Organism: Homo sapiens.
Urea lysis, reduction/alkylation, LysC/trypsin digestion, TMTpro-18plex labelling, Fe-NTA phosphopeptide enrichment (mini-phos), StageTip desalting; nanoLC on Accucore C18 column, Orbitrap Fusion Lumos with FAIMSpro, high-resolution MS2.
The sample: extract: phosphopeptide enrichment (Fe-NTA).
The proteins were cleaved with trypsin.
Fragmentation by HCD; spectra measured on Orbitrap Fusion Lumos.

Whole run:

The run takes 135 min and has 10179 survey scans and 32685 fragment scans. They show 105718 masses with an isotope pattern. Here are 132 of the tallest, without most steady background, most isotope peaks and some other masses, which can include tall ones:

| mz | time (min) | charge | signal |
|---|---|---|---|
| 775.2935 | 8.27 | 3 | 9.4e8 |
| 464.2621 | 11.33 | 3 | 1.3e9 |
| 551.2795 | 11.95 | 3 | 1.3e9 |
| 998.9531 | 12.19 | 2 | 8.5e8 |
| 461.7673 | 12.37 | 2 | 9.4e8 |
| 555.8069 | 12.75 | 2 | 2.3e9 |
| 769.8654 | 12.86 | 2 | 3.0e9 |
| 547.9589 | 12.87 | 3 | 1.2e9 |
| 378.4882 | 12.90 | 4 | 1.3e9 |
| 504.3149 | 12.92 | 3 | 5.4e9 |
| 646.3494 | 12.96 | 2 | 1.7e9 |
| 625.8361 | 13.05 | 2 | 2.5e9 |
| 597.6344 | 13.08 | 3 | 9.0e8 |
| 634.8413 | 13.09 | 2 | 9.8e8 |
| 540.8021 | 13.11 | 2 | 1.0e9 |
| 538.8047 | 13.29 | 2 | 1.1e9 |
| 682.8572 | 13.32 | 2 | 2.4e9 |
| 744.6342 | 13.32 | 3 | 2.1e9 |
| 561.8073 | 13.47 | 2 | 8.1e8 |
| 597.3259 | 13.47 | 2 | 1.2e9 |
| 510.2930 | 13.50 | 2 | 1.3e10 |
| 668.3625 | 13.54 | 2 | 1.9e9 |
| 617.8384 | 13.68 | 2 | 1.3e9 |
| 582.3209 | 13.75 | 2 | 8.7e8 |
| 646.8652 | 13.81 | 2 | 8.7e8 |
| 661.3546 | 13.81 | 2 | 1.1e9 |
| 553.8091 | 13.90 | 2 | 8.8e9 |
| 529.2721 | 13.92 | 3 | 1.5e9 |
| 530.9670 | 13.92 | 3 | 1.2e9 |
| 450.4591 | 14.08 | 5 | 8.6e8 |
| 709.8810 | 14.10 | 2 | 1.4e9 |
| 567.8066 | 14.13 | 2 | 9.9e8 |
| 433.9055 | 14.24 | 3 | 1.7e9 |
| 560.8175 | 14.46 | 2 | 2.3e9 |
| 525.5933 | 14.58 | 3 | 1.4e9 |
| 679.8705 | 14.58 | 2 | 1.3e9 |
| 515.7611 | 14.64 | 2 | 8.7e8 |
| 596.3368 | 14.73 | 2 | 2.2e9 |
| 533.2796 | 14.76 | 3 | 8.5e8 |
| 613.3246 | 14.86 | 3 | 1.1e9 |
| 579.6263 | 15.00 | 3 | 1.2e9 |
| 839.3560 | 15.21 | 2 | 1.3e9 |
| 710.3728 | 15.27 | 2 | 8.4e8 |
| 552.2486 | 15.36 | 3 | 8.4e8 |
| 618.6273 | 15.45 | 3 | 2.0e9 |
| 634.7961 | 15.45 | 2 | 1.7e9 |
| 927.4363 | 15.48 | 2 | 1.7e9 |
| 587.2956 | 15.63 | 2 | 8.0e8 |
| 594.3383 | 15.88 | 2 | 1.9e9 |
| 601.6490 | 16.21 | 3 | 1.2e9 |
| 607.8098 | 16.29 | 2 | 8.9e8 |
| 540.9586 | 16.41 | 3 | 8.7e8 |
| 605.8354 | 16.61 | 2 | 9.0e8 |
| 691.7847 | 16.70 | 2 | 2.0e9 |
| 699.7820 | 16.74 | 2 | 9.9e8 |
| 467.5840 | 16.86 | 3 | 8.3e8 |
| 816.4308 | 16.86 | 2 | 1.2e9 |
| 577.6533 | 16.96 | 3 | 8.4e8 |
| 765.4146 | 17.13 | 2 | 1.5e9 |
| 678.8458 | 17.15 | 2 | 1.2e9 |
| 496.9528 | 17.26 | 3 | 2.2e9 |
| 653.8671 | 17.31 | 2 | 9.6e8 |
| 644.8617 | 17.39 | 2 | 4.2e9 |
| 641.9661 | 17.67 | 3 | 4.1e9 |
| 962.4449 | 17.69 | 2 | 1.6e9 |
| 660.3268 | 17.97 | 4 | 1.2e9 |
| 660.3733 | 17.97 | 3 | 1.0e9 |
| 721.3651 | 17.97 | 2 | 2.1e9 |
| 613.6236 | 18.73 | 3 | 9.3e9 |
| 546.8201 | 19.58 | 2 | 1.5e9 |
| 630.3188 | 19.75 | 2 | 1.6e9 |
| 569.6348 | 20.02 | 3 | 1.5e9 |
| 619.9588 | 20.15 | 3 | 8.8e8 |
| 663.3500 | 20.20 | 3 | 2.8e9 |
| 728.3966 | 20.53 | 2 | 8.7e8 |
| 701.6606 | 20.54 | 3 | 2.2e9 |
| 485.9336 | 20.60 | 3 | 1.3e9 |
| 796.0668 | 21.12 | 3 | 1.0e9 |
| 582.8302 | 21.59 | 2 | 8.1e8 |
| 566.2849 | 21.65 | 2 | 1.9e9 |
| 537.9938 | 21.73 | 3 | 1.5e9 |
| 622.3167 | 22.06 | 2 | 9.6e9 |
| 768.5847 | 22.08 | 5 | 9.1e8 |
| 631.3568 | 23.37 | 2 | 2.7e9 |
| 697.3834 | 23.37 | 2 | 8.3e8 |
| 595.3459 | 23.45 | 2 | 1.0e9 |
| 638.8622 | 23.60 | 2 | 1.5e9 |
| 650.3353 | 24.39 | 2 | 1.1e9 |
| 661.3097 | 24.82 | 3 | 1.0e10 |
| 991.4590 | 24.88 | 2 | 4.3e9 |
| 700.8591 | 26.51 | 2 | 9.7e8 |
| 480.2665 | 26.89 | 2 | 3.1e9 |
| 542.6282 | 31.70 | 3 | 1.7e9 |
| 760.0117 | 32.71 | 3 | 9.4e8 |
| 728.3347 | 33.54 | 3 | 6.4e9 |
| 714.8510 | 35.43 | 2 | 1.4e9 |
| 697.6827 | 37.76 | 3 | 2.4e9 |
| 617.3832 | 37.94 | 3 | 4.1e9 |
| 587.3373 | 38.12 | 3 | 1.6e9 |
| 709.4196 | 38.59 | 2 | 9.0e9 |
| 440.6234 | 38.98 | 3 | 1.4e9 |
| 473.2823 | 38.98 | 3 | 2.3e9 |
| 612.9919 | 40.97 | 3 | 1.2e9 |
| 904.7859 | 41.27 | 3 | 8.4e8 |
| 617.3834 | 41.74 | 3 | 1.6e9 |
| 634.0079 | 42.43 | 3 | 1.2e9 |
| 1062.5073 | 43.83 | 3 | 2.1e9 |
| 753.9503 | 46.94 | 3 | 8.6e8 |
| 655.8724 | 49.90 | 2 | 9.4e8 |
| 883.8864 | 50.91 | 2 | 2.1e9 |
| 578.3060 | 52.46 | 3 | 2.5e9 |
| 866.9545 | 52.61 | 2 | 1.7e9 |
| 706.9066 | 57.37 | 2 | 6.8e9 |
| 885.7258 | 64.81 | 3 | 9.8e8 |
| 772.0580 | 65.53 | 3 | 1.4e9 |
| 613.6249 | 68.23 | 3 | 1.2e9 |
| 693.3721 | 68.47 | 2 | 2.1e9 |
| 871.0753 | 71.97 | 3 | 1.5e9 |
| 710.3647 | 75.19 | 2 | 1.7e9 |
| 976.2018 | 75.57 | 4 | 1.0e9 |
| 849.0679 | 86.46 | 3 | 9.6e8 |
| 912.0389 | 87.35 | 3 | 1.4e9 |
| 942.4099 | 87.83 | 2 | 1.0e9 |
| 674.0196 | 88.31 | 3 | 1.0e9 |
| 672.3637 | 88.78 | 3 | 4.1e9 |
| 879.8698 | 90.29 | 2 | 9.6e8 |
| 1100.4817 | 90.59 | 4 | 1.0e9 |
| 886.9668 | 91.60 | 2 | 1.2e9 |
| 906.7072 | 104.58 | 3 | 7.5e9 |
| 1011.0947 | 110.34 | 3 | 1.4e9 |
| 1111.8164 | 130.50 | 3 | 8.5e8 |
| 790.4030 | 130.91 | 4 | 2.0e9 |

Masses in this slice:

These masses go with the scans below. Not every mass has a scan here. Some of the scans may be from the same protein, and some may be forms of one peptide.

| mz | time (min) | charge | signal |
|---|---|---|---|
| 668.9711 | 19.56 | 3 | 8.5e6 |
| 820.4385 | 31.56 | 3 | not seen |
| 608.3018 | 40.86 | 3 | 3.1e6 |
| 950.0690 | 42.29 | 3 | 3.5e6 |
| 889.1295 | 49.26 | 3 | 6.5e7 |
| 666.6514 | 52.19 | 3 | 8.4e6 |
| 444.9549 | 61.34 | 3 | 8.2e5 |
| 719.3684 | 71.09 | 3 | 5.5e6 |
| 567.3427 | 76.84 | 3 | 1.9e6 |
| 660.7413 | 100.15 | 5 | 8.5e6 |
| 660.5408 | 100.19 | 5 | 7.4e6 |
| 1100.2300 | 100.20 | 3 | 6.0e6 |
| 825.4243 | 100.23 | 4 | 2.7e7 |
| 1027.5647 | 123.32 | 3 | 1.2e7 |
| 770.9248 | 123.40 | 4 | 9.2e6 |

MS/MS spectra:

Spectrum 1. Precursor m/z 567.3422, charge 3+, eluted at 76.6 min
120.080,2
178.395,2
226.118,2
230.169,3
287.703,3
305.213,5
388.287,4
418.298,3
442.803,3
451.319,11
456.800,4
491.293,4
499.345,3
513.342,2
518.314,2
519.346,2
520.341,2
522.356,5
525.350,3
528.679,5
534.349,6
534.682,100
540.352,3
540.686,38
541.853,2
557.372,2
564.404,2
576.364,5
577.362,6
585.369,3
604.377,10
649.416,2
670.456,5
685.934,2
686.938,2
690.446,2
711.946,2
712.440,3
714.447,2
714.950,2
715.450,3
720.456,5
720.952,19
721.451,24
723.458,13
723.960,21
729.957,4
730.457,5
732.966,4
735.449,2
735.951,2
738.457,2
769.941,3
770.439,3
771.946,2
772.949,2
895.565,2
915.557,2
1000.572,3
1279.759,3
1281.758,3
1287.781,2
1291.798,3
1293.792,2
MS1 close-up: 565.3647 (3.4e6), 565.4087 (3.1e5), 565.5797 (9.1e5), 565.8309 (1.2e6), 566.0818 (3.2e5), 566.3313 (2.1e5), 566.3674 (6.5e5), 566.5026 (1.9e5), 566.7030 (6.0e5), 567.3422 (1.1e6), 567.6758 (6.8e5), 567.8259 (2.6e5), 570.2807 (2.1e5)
Interpretation: (tmtpro)-LRLPQIGS(ph)K(tmtpro), confident, 99%
Protein: Ubiquitin carboxyl-terminal hydrolase 32 (USP32, Q8NFA0) (or a close relative)
Peak identities:
m/z 534.682: precursor-H3PO4+++
m/z 451.319: y1+
m/z 577.362: y3-H3PO4+
m/z 670.456: b3-NH3+
m/z 576.364: b8-H3PO4++
m/z 305.213: cleaved tag
m/z 456.800: b5++
m/z 287.703: b2++
m/z 418.298: b1+
m/z 690.446: y4-H3PO4+
m/z 513.342: b6++
m/z 541.853: b7++
m/z 915.557: y6-H3PO4+
m/z 895.565: b5-NH3+
m/z 557.372: b2-NH3+
m/z 520.341: y2-H3PO4+

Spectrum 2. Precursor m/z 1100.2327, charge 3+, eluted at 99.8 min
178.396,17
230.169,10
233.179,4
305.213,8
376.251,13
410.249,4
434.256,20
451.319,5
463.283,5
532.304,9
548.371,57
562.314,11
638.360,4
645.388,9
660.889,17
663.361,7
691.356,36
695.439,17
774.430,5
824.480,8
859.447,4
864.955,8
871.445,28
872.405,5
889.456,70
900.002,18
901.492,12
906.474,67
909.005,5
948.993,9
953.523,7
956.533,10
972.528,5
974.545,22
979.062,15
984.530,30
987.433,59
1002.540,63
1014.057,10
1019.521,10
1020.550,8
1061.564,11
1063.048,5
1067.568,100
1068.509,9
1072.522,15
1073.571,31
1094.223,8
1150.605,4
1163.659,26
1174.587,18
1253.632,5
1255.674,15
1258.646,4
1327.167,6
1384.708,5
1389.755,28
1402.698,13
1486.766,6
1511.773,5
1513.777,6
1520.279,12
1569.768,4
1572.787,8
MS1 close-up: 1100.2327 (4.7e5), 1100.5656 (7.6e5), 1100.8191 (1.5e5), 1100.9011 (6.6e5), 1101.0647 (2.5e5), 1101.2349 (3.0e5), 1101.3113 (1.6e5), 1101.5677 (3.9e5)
Interpretation: (tmtpro)-EQEPIGTDLDAVRT(ph)PEPLEEFPK(tmtpro), fairly confident, 90%; or (tmtpro)-EQEPITGDLDAVRT(ph)PEPLEEFPK(tmtpro), doubtful, 5%
Two adjacent residues could be the other way round.
Protein: Myb-related protein B (MYBL2, P10244)
Peak identities (first sequence):
m/z 1067.568: precursor-H3PO4+++
m/z 906.474: b14-H3PO4++
m/z 548.371: y2+
m/z 691.356: b3+
m/z 1389.755: y9+
m/z 1163.659: y7+
m/z 434.256: b1+
m/z 1174.587: b8+
m/z 900.002: y13-H3PO4++
m/z 695.439: y3+
m/z 1255.674: y20-H3PO4++
m/z 1402.698: b10+
m/z 901.492: b5+
m/z 562.314: b2+
m/z 1019.521: b16-H3PO4++
m/z 1014.057: y15-H3PO4++
m/z 1068.509: b16++
m/z 948.993: y13++
m/z 864.955: b13++
m/z 305.213: cleaved tag
m/z 1094.223: precursor-H2O+++
m/z 824.480: y4+
m/z 663.361: a3+
m/z 953.523: y5+
m/z 1327.167: b21-H3PO4++
m/z 451.319: y1+
m/z 1063.048: y15++
m/z 1253.632: b20-H3PO4++
m/z 1150.605: y18-H3PO4++

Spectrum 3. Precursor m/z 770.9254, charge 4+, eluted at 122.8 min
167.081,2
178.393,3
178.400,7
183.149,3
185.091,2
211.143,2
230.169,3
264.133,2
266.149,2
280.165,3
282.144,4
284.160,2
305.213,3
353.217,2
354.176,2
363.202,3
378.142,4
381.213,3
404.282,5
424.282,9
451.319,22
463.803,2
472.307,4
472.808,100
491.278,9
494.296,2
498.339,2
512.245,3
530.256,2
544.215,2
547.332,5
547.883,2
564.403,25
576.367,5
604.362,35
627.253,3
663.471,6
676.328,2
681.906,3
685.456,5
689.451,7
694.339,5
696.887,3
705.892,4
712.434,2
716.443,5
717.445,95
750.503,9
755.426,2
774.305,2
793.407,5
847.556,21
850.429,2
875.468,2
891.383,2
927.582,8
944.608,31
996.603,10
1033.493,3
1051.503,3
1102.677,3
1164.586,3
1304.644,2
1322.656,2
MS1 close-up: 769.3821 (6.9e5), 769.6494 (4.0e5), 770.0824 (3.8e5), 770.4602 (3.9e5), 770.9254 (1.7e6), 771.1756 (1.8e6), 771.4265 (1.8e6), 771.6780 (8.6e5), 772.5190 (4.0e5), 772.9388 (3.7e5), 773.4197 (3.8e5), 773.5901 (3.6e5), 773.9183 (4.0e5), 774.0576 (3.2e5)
Interpretation: (tmtpro)-GELIPIS(ph)PSTEVGGSGIGTPPSVLK(tmtpro), confident, 98%
Protein: Myb-related protein B (MYBL2, P10244)
Peak identities:
m/z 472.808: y6++
m/z 717.445: b4+
m/z 604.362: b3+
m/z 944.608: y6+
m/z 564.403: y2+
m/z 451.319: y1+
m/z 847.556: y5+
m/z 996.603: b7-H3PO4+
m/z 491.278: b2+
m/z 424.282: y5++
m/z 750.503: y4+
m/z 927.582: b6+
m/z 689.451: a4+
m/z 663.471: y3+
m/z 576.367: a3+
m/z 378.142: internal PIS(ph)
m/z 282.144: internal PPS
m/z 381.213: internal PPSV
m/z 1102.677: y8+
m/z 183.149: internal IP-CO
m/z 305.213: cleaved tag
m/z 185.091: internal PS
m/z 211.143: internal IP
m/z 284.160: internal PSV
m/z 494.296: internal PPSVL
m/z 264.133: internal PPS-H2O
m/z 463.803: y6-H2O++
m/z 266.149: internal PSV-H2O
m/z 167.081: internal PS-H2O

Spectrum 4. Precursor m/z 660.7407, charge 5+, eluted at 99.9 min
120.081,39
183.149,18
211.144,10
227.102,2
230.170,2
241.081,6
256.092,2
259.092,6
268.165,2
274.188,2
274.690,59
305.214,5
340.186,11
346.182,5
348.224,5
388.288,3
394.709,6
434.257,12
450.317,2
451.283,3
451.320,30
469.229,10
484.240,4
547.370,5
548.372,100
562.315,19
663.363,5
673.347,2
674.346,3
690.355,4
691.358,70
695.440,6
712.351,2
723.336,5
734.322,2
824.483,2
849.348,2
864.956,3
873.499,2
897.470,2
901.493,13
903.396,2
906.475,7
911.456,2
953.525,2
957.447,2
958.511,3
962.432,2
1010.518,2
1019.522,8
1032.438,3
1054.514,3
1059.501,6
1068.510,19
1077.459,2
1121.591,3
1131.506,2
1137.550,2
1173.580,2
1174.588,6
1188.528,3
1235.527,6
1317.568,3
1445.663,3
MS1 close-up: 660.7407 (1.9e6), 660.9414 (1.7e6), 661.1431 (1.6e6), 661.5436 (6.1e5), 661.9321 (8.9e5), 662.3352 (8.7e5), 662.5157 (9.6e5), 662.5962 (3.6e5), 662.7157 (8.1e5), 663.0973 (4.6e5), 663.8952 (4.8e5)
Interpretation: (tmtpro)-EQEPIGTDLDAVRT(ph)PEPLEEFPK(tmtpro) isolated at M+1, confident, 98%
Protein: Myb-related protein B (MYBL2, P10244)
Peak identities:
m/z 548.372: y2+
m/z 691.358: b3+
m/z 274.690: y2++
m/z 120.081: imm F
m/z 451.320: y1+
m/z 1068.510: b16++
m/z 562.315: b2+
m/z 183.149: internal PI-CO
m/z 901.493: b5+
m/z 434.257: b1+
m/z 340.186: internal EPI
m/z 211.144: internal PI
m/z 469.229: internal EPLE
m/z 1019.522: b16-H3PO4++
m/z 906.475: b14-H3PO4++
m/z 241.081: internal EE-H2O
m/z 695.440: y3+
m/z 1059.501: b16-H2O++
m/z 1174.588: b8+
m/z 259.092: internal EE
m/z 663.363: a3+
m/z 348.224: y3++
m/z 305.214: cleaved tag
m/z 484.240: internal PIGTD
m/z 958.511: b6+
m/z 674.346: b3-H2O+ M+1
m/z 864.956: b13++
m/z 268.165: internal PIG
m/z 227.102: internal EP
m/z 824.483: y4+
m/z 873.499: a5+
m/z 1173.580: b18++
m/z 673.347: b3-H2O+
m/z 953.525: y5+

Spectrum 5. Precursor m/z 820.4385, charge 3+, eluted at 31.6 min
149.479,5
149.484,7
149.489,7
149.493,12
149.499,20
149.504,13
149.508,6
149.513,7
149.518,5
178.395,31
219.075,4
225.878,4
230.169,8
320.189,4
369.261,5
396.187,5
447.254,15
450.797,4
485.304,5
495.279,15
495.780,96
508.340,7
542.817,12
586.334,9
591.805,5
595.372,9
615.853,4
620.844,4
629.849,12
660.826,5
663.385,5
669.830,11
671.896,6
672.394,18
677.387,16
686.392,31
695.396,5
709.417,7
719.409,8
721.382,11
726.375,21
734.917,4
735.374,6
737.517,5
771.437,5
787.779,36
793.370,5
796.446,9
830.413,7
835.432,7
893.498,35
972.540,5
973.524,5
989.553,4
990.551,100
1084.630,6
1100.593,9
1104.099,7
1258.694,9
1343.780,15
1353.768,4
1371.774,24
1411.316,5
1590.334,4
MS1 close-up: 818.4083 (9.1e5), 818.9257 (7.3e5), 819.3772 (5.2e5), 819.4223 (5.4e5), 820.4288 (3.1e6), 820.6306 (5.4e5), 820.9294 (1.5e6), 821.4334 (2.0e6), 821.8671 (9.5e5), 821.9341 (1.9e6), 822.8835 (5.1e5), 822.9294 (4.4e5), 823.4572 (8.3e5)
Interpretation: (tmtpro)-K(tmtpro)YS(ph)DSSLPPSNSGK(tmtpro), confident, 99%
Protein: AT-rich interactive domain-containing protein 2 (ARID2, Q68CP9)
Peak identities:
m/z 990.551: y7+
m/z 495.780: y7++
m/z 787.779: precursor-H3PO4+++
m/z 893.498: y6+
m/z 686.392: b7-H3PO4++
m/z 1371.774: b7-H3PO4+
m/z 726.375: b7-H2O++
m/z 447.254: y6++
m/z 629.849: b6-H3PO4++
m/z 542.817: b4-H3PO4++
m/z 669.830: b6-H2O++
m/z 796.446: y5+
m/z 1258.694: b6-H3PO4+
m/z 595.372: y3+
m/z 586.334: b5-H3PO4++
m/z 508.340: y2+
m/z 709.417: y4+
m/z 1084.630: b4-H3PO4+
m/z 735.374: b7++
m/z 972.540: y7-H2O+
m/z 591.805: b4++
m/z 973.524: y7-NH3+
m/z 737.517: b1+
m/z 485.304: b3-H3PO4++
m/z 369.261: b1++
m/z 396.187: internal PPSN
m/z 734.917: b8-H3PO4++
m/z 450.797: b2++

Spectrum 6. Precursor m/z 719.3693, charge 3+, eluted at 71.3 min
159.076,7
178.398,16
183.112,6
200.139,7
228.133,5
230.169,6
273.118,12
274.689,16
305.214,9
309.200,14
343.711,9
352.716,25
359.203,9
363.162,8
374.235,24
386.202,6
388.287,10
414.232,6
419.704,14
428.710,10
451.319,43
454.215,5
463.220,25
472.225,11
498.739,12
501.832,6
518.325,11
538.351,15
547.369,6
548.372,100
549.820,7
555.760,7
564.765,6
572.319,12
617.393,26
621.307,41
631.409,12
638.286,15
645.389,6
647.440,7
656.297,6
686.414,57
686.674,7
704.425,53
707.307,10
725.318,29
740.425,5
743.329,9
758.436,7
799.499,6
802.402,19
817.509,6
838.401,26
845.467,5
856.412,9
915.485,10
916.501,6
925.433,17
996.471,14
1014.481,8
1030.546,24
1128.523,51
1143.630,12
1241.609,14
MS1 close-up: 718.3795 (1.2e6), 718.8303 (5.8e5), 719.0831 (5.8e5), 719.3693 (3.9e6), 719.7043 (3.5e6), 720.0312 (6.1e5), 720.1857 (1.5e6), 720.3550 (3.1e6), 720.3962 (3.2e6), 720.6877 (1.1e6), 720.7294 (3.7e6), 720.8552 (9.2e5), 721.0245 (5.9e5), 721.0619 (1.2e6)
Interpretation: (tmtpro)-S(ph)PSSLSANIISS(ph)PK(tmtpro), confident, 99%
Protein: Ubiquitin carboxyl-terminal hydrolase 32 (USP32, Q8NFA0)
Peak identities:
m/z 548.372: y2+
m/z 704.425: y4-H3PO4+
m/z 1128.523: b8+
m/z 451.319: y1+
m/z 725.318: b4-H2O+
m/z 838.401: b5-H2O+
m/z 617.393: y3-H3PO4+
m/z 352.716: y4-H3PO4++
m/z 1030.546: b8-H3PO4+
m/z 802.402: y4+
m/z 925.433: b6-H2O+
m/z 274.689: y2++
m/z 638.286: b3-H2O+
m/z 309.200: y3-H3PO4++
m/z 996.471: b7-H2O+
m/z 1241.609: b9+
m/z 1143.630: b9-H3PO4+
m/z 273.118: internal SAN
m/z 915.485: y5+
m/z 856.412: b5+
m/z 743.329: b4+
m/z 305.214: cleaved tag
m/z 1014.481: b7+
m/z 159.076: internal SA
m/z 758.436: b5-H3PO4+
m/z 200.139: internal NI-CO
m/z 656.297: b3+
m/z 817.509: y5-H3PO4+
m/z 386.202: internal LSAN
m/z 916.501: b7-H3PO4+
m/z 845.467: b6-H3PO4+
m/z 228.133: internal NI

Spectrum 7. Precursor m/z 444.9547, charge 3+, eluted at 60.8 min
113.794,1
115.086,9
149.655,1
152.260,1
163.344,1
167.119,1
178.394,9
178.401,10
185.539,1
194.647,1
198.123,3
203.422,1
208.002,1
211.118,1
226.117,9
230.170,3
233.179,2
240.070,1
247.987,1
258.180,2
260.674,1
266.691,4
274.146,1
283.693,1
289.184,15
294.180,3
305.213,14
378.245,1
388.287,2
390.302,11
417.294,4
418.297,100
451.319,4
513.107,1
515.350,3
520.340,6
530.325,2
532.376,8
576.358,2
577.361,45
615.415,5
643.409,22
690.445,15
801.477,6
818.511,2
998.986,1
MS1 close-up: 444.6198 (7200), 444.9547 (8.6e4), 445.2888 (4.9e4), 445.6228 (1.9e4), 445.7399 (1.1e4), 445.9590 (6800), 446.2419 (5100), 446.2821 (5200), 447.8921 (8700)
Interpretation: (tmtpro)-LPQIGS(-h2o)K(tmtpro), fairly confident, 90%
Protein: Ubiquitin carboxyl-terminal hydrolase 32 (USP32, Q8NFA0) (or a close relative)
Peak identities:
m/z 418.297: b1+
m/z 577.361: y3+
m/z 643.409: b3+
m/z 690.445: y4+
m/z 289.184: y3++
m/z 305.213: cleaved tag
m/z 390.302: a1+
m/z 226.117: internal PQ
m/z 801.477: y5-NH3+
m/z 520.340: y2+
m/z 615.415: a3+
m/z 451.319: y1+
m/z 198.123: internal PQ-CO
m/z 515.350: b2+
m/z 818.511: y5+
m/z 260.674: y2++

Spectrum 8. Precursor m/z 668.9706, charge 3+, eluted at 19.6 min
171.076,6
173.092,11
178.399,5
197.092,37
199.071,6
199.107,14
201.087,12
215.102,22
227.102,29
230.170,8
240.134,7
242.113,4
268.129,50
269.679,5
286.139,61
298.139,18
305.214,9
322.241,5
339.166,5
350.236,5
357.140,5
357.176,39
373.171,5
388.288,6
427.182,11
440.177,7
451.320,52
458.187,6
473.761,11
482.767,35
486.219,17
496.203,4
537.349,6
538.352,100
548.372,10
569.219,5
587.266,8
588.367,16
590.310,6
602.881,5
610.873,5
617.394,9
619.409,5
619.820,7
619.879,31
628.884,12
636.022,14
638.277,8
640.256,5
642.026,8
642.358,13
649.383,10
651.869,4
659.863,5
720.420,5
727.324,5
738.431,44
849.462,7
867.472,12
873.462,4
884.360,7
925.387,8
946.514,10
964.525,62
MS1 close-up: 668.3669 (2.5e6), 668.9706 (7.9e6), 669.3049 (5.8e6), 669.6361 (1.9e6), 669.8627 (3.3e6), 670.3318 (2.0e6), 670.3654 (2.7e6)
Interpretation: (ac)-ATAAETS(ph)ASEPEAESK(tmtpro), tentative, 60%; or (ac)-ATAAETSAS(ph)EPEAESK(tmtpro), doubtful, 35%
The fragments leave the site open.
Protein: Spliceosome associated factor 3, U4/U6 recycling protein (SART3, Q15020)
Peak identities (first sequence):
m/z 538.352: y2+
m/z 964.525: y6+
m/z 286.139: b3+
m/z 451.320: y1+
m/z 268.129: b3-H2O+
m/z 738.431: y4+
m/z 357.176: b4+
m/z 197.092: b2-H2O+
m/z 482.767: y6++
m/z 227.102: internal EP
m/z 215.102: b2+
m/z 298.139: internal PEA
m/z 486.219: b5+
m/z 199.107: internal EP-CO
m/z 867.472: y5+
m/z 201.087: internal AE
m/z 173.092: internal TA
m/z 473.761: y6-H2O++
m/z 427.182: internal EPEA
m/z 649.383: y3-H2O+
m/z 946.514: y6-H2O+
m/z 305.214: cleaved tag
m/z 587.266: b6+
m/z 849.462: y5-H2O+
m/z 727.324: b8-H3PO4+
m/z 373.171: internal TAAE
m/z 339.166: b4-H2O+
m/z 269.679: y2++
m/z 720.420: y4-H2O+

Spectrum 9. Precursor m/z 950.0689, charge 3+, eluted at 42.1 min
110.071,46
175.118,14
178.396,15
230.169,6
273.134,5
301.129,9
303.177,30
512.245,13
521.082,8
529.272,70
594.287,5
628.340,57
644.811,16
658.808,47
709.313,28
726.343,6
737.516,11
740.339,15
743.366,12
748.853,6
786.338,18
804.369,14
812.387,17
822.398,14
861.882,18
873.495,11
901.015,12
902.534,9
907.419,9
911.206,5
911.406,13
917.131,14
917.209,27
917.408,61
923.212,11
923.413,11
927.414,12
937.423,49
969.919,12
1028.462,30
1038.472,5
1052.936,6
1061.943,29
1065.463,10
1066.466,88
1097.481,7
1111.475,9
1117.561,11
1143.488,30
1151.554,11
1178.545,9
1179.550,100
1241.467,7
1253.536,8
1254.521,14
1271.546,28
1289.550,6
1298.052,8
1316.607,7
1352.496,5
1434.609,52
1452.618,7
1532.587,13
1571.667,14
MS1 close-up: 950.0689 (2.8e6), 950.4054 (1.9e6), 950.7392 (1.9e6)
Interpretation: (tmtpro)-C(cam)EDLDELHYQDTDS(ph)DVPEQR, confident, 99%
Protein: Myb-related protein B (MYBL2, P10244)
Peak identities:
m/z 1179.550: b7+
m/z 1066.466: b6+
m/z 529.272: y4+
m/z 917.408: precursor-H3PO4+++
m/z 628.340: y5+
m/z 1434.609: y12-H3PO4+
m/z 937.423: b5+
m/z 658.808: b8++
m/z 110.071: imm H
m/z 1028.462: y9-H3PO4+
m/z 303.177: y2+
m/z 1143.488: y10-H3PO4+
m/z 1061.943: b15-H3PO4++
m/z 1271.546: y11-H3PO4+
m/z 709.313: b3+
m/z 786.338: y13-H3PO4++
m/z 861.882: b11++
m/z 812.387: y7-H3PO4+
m/z 740.339: b9++
m/z 822.398: b4+
m/z 1571.667: y13-H3PO4+
m/z 175.118: y1+
m/z 804.369: b10++
m/z 512.245: y4-NH3+
m/z 1532.587: y12+
m/z 743.366: y6+
m/z 969.919: b13++
m/z 927.414: y8-H3PO4+
m/z 1151.554: a7+
m/z 1111.475: b16-H3PO4++
m/z 301.129: internal HY
m/z 1316.607: b8+
m/z 1241.467: y10+
m/z 726.343: y6-NH3+
m/z 1038.472: a6+
m/z 1352.496: y11-NH3+
m/z 273.134: internal HY-CO
m/z 594.287: b2+

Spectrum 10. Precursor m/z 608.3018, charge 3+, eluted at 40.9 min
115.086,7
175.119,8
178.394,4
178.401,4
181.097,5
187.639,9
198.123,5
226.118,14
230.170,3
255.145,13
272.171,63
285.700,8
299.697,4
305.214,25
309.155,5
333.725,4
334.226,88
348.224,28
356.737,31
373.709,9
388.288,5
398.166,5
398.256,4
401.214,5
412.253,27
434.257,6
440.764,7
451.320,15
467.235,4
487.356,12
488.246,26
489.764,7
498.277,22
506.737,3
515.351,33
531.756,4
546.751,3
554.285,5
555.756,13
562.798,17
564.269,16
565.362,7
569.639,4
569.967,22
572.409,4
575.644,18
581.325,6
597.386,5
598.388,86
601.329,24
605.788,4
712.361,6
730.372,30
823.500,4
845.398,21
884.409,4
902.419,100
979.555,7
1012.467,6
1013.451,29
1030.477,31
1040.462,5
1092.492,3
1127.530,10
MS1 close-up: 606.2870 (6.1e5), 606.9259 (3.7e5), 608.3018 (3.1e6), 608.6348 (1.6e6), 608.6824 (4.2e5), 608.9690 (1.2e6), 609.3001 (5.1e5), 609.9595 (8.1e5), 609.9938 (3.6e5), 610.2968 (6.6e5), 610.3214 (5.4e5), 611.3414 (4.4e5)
Interpretation: (tmtpro)-PLT(ph)PQGDELSEPR, confident, 99%
Protein: Ubiquitin carboxyl-terminal hydrolase 32 (USP32, Q8NFA0)
Peak identities:
m/z 902.419: y8+
m/z 598.388: b3-H3PO4+
m/z 272.171: y2+
m/z 515.351: b2+
m/z 1030.477: y9+
m/z 730.372: y6+
m/z 1013.451: y9-NH3+
m/z 488.246: y4+
m/z 305.214: cleaved tag
m/z 601.329: y5+
m/z 845.398: y7+
m/z 575.644: precursor-H3PO4+++
m/z 564.269: y10++
m/z 226.118: internal PQ
m/z 555.756: y10-NH3++
m/z 255.145: y2-NH3+
m/z 487.356: a2+
m/z 1127.530: y10+
m/z 175.119: y1+
m/z 1012.467: y9-H2O+
m/z 712.361: y6-H2O+
m/z 198.123: internal PQ-CO
m/z 398.166: internal PQGD
m/z 401.214: y3+
m/z 605.788: y11-H3PO4++
m/z 884.409: y8-H2O+
m/z 823.500: b5-H3PO4+
m/z 506.737: y9-H2O++

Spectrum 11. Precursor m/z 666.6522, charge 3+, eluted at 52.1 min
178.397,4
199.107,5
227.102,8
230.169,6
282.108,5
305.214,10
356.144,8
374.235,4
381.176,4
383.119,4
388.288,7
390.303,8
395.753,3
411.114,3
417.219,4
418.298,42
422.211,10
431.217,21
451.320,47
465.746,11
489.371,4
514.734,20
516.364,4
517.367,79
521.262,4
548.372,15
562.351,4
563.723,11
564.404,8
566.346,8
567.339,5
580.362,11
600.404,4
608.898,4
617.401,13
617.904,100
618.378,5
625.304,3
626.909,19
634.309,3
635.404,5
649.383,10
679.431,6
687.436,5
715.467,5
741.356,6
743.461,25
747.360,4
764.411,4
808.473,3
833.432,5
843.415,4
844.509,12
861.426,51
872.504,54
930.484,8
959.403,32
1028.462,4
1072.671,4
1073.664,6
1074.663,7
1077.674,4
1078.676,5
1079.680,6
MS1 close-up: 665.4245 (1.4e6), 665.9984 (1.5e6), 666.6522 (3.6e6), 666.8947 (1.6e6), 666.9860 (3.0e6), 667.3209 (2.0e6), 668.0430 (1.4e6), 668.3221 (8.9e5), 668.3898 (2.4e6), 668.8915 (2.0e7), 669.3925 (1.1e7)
Interpretation: (tmtpro)-IVPEEPS(ph)DS(ph)EK(tmtpro), confident, 99%
Protein: Protein phosphatase 1 regulatory subunit 15B (PPP1R15B, Q5SWA1)
Peak identities:
m/z 517.367: b2+
m/z 872.504: b5+
m/z 451.320: y1+
m/z 418.298: b1+
m/z 743.461: b4+
m/z 514.734: y6-H3PO4++
m/z 844.509: a5+
m/z 563.723: y6++
m/z 580.362: y2+
m/z 305.214: cleaved tag
m/z 649.383: y3-H3PO4+
m/z 356.144: internal PEE
m/z 390.303: a1+
m/z 715.467: a4+
m/z 489.371: a2+
m/z 747.360: y3+
m/z 562.351: y2-H2O+
m/z 764.411: y4-H3PO4+
m/z 1028.462: y6-H3PO4+

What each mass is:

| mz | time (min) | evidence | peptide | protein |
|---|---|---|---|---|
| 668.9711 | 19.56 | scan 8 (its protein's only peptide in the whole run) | (ac)-ATAAETS(ph)ASEPEAESK(tmtpro) (site uncertain) | SART3 (rests on one peptide) |
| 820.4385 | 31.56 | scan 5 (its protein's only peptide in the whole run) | (tmtpro)-K(tmtpro)YS(ph)DSSLPPSNSGK(tmtpro) | ARID2 (rests on one peptide) |
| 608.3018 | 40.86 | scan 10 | (tmtpro)-PLT(ph)PQGDELSEPR | USP32 |
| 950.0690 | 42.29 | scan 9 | (tmtpro)-C(cam)EDLDELHYQDTDS(ph)DVPEQR | MYBL2 |
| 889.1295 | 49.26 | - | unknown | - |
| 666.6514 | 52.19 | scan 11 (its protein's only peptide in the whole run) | (tmtpro)-IVPEEPS(ph)DS(ph)EK(tmtpro) | PPP1R15B (rests on one peptide) |
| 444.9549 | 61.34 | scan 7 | (tmtpro)-LPQIGS(-h2o)K(tmtpro) | USP32 (or a close relative) |
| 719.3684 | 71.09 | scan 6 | (tmtpro)-S(ph)PSSLSANIISS(ph)PK(tmtpro) | USP32 |
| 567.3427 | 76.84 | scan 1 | (tmtpro)-LRLPQIGS(ph)K(tmtpro) | USP32 (or a close relative) |
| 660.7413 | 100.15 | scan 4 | (tmtpro)-EQEPIGTDLDAVRT(ph)PEPLEEFPK(tmtpro) isolated at M+1 | MYBL2 |
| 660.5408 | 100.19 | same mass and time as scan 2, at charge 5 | (tmtpro)-EQEPIGTDLDAVRT(ph)PEPLEEFPK(tmtpro) | MYBL2 |
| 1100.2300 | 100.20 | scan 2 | (tmtpro)-EQEPIGTDLDAVRT(ph)PEPLEEFPK(tmtpro) | MYBL2 |
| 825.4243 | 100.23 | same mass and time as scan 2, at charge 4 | (tmtpro)-EQEPIGTDLDAVRT(ph)PEPLEEFPK(tmtpro) | MYBL2 |
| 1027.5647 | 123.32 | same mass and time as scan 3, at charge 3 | (tmtpro)-GELIPIS(ph)PSTEVGGSGIGTPPSVLK(tmtpro) | MYBL2 |
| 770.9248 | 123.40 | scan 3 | (tmtpro)-GELIPIS(ph)PSTEVGGSGIGTPPSVLK(tmtpro) | MYBL2 |

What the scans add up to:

- Scans 1, 6, 7 and 10: 4 peptides of Ubiquitin carboxyl-terminal hydrolase 32 (USP32, Q8NFA0). These scans cover residues 1324-1336, 1361-1374 and 1409-1417 of its 1604 residues. 2 of the peptides could also come from a close relative.
- Scans 2, 3, 4 and 9: 3 peptides of Myb-related protein B (MYBL2, P10244). These scans cover residues 7-26, 253-275 and 387-411 of its 700 residues.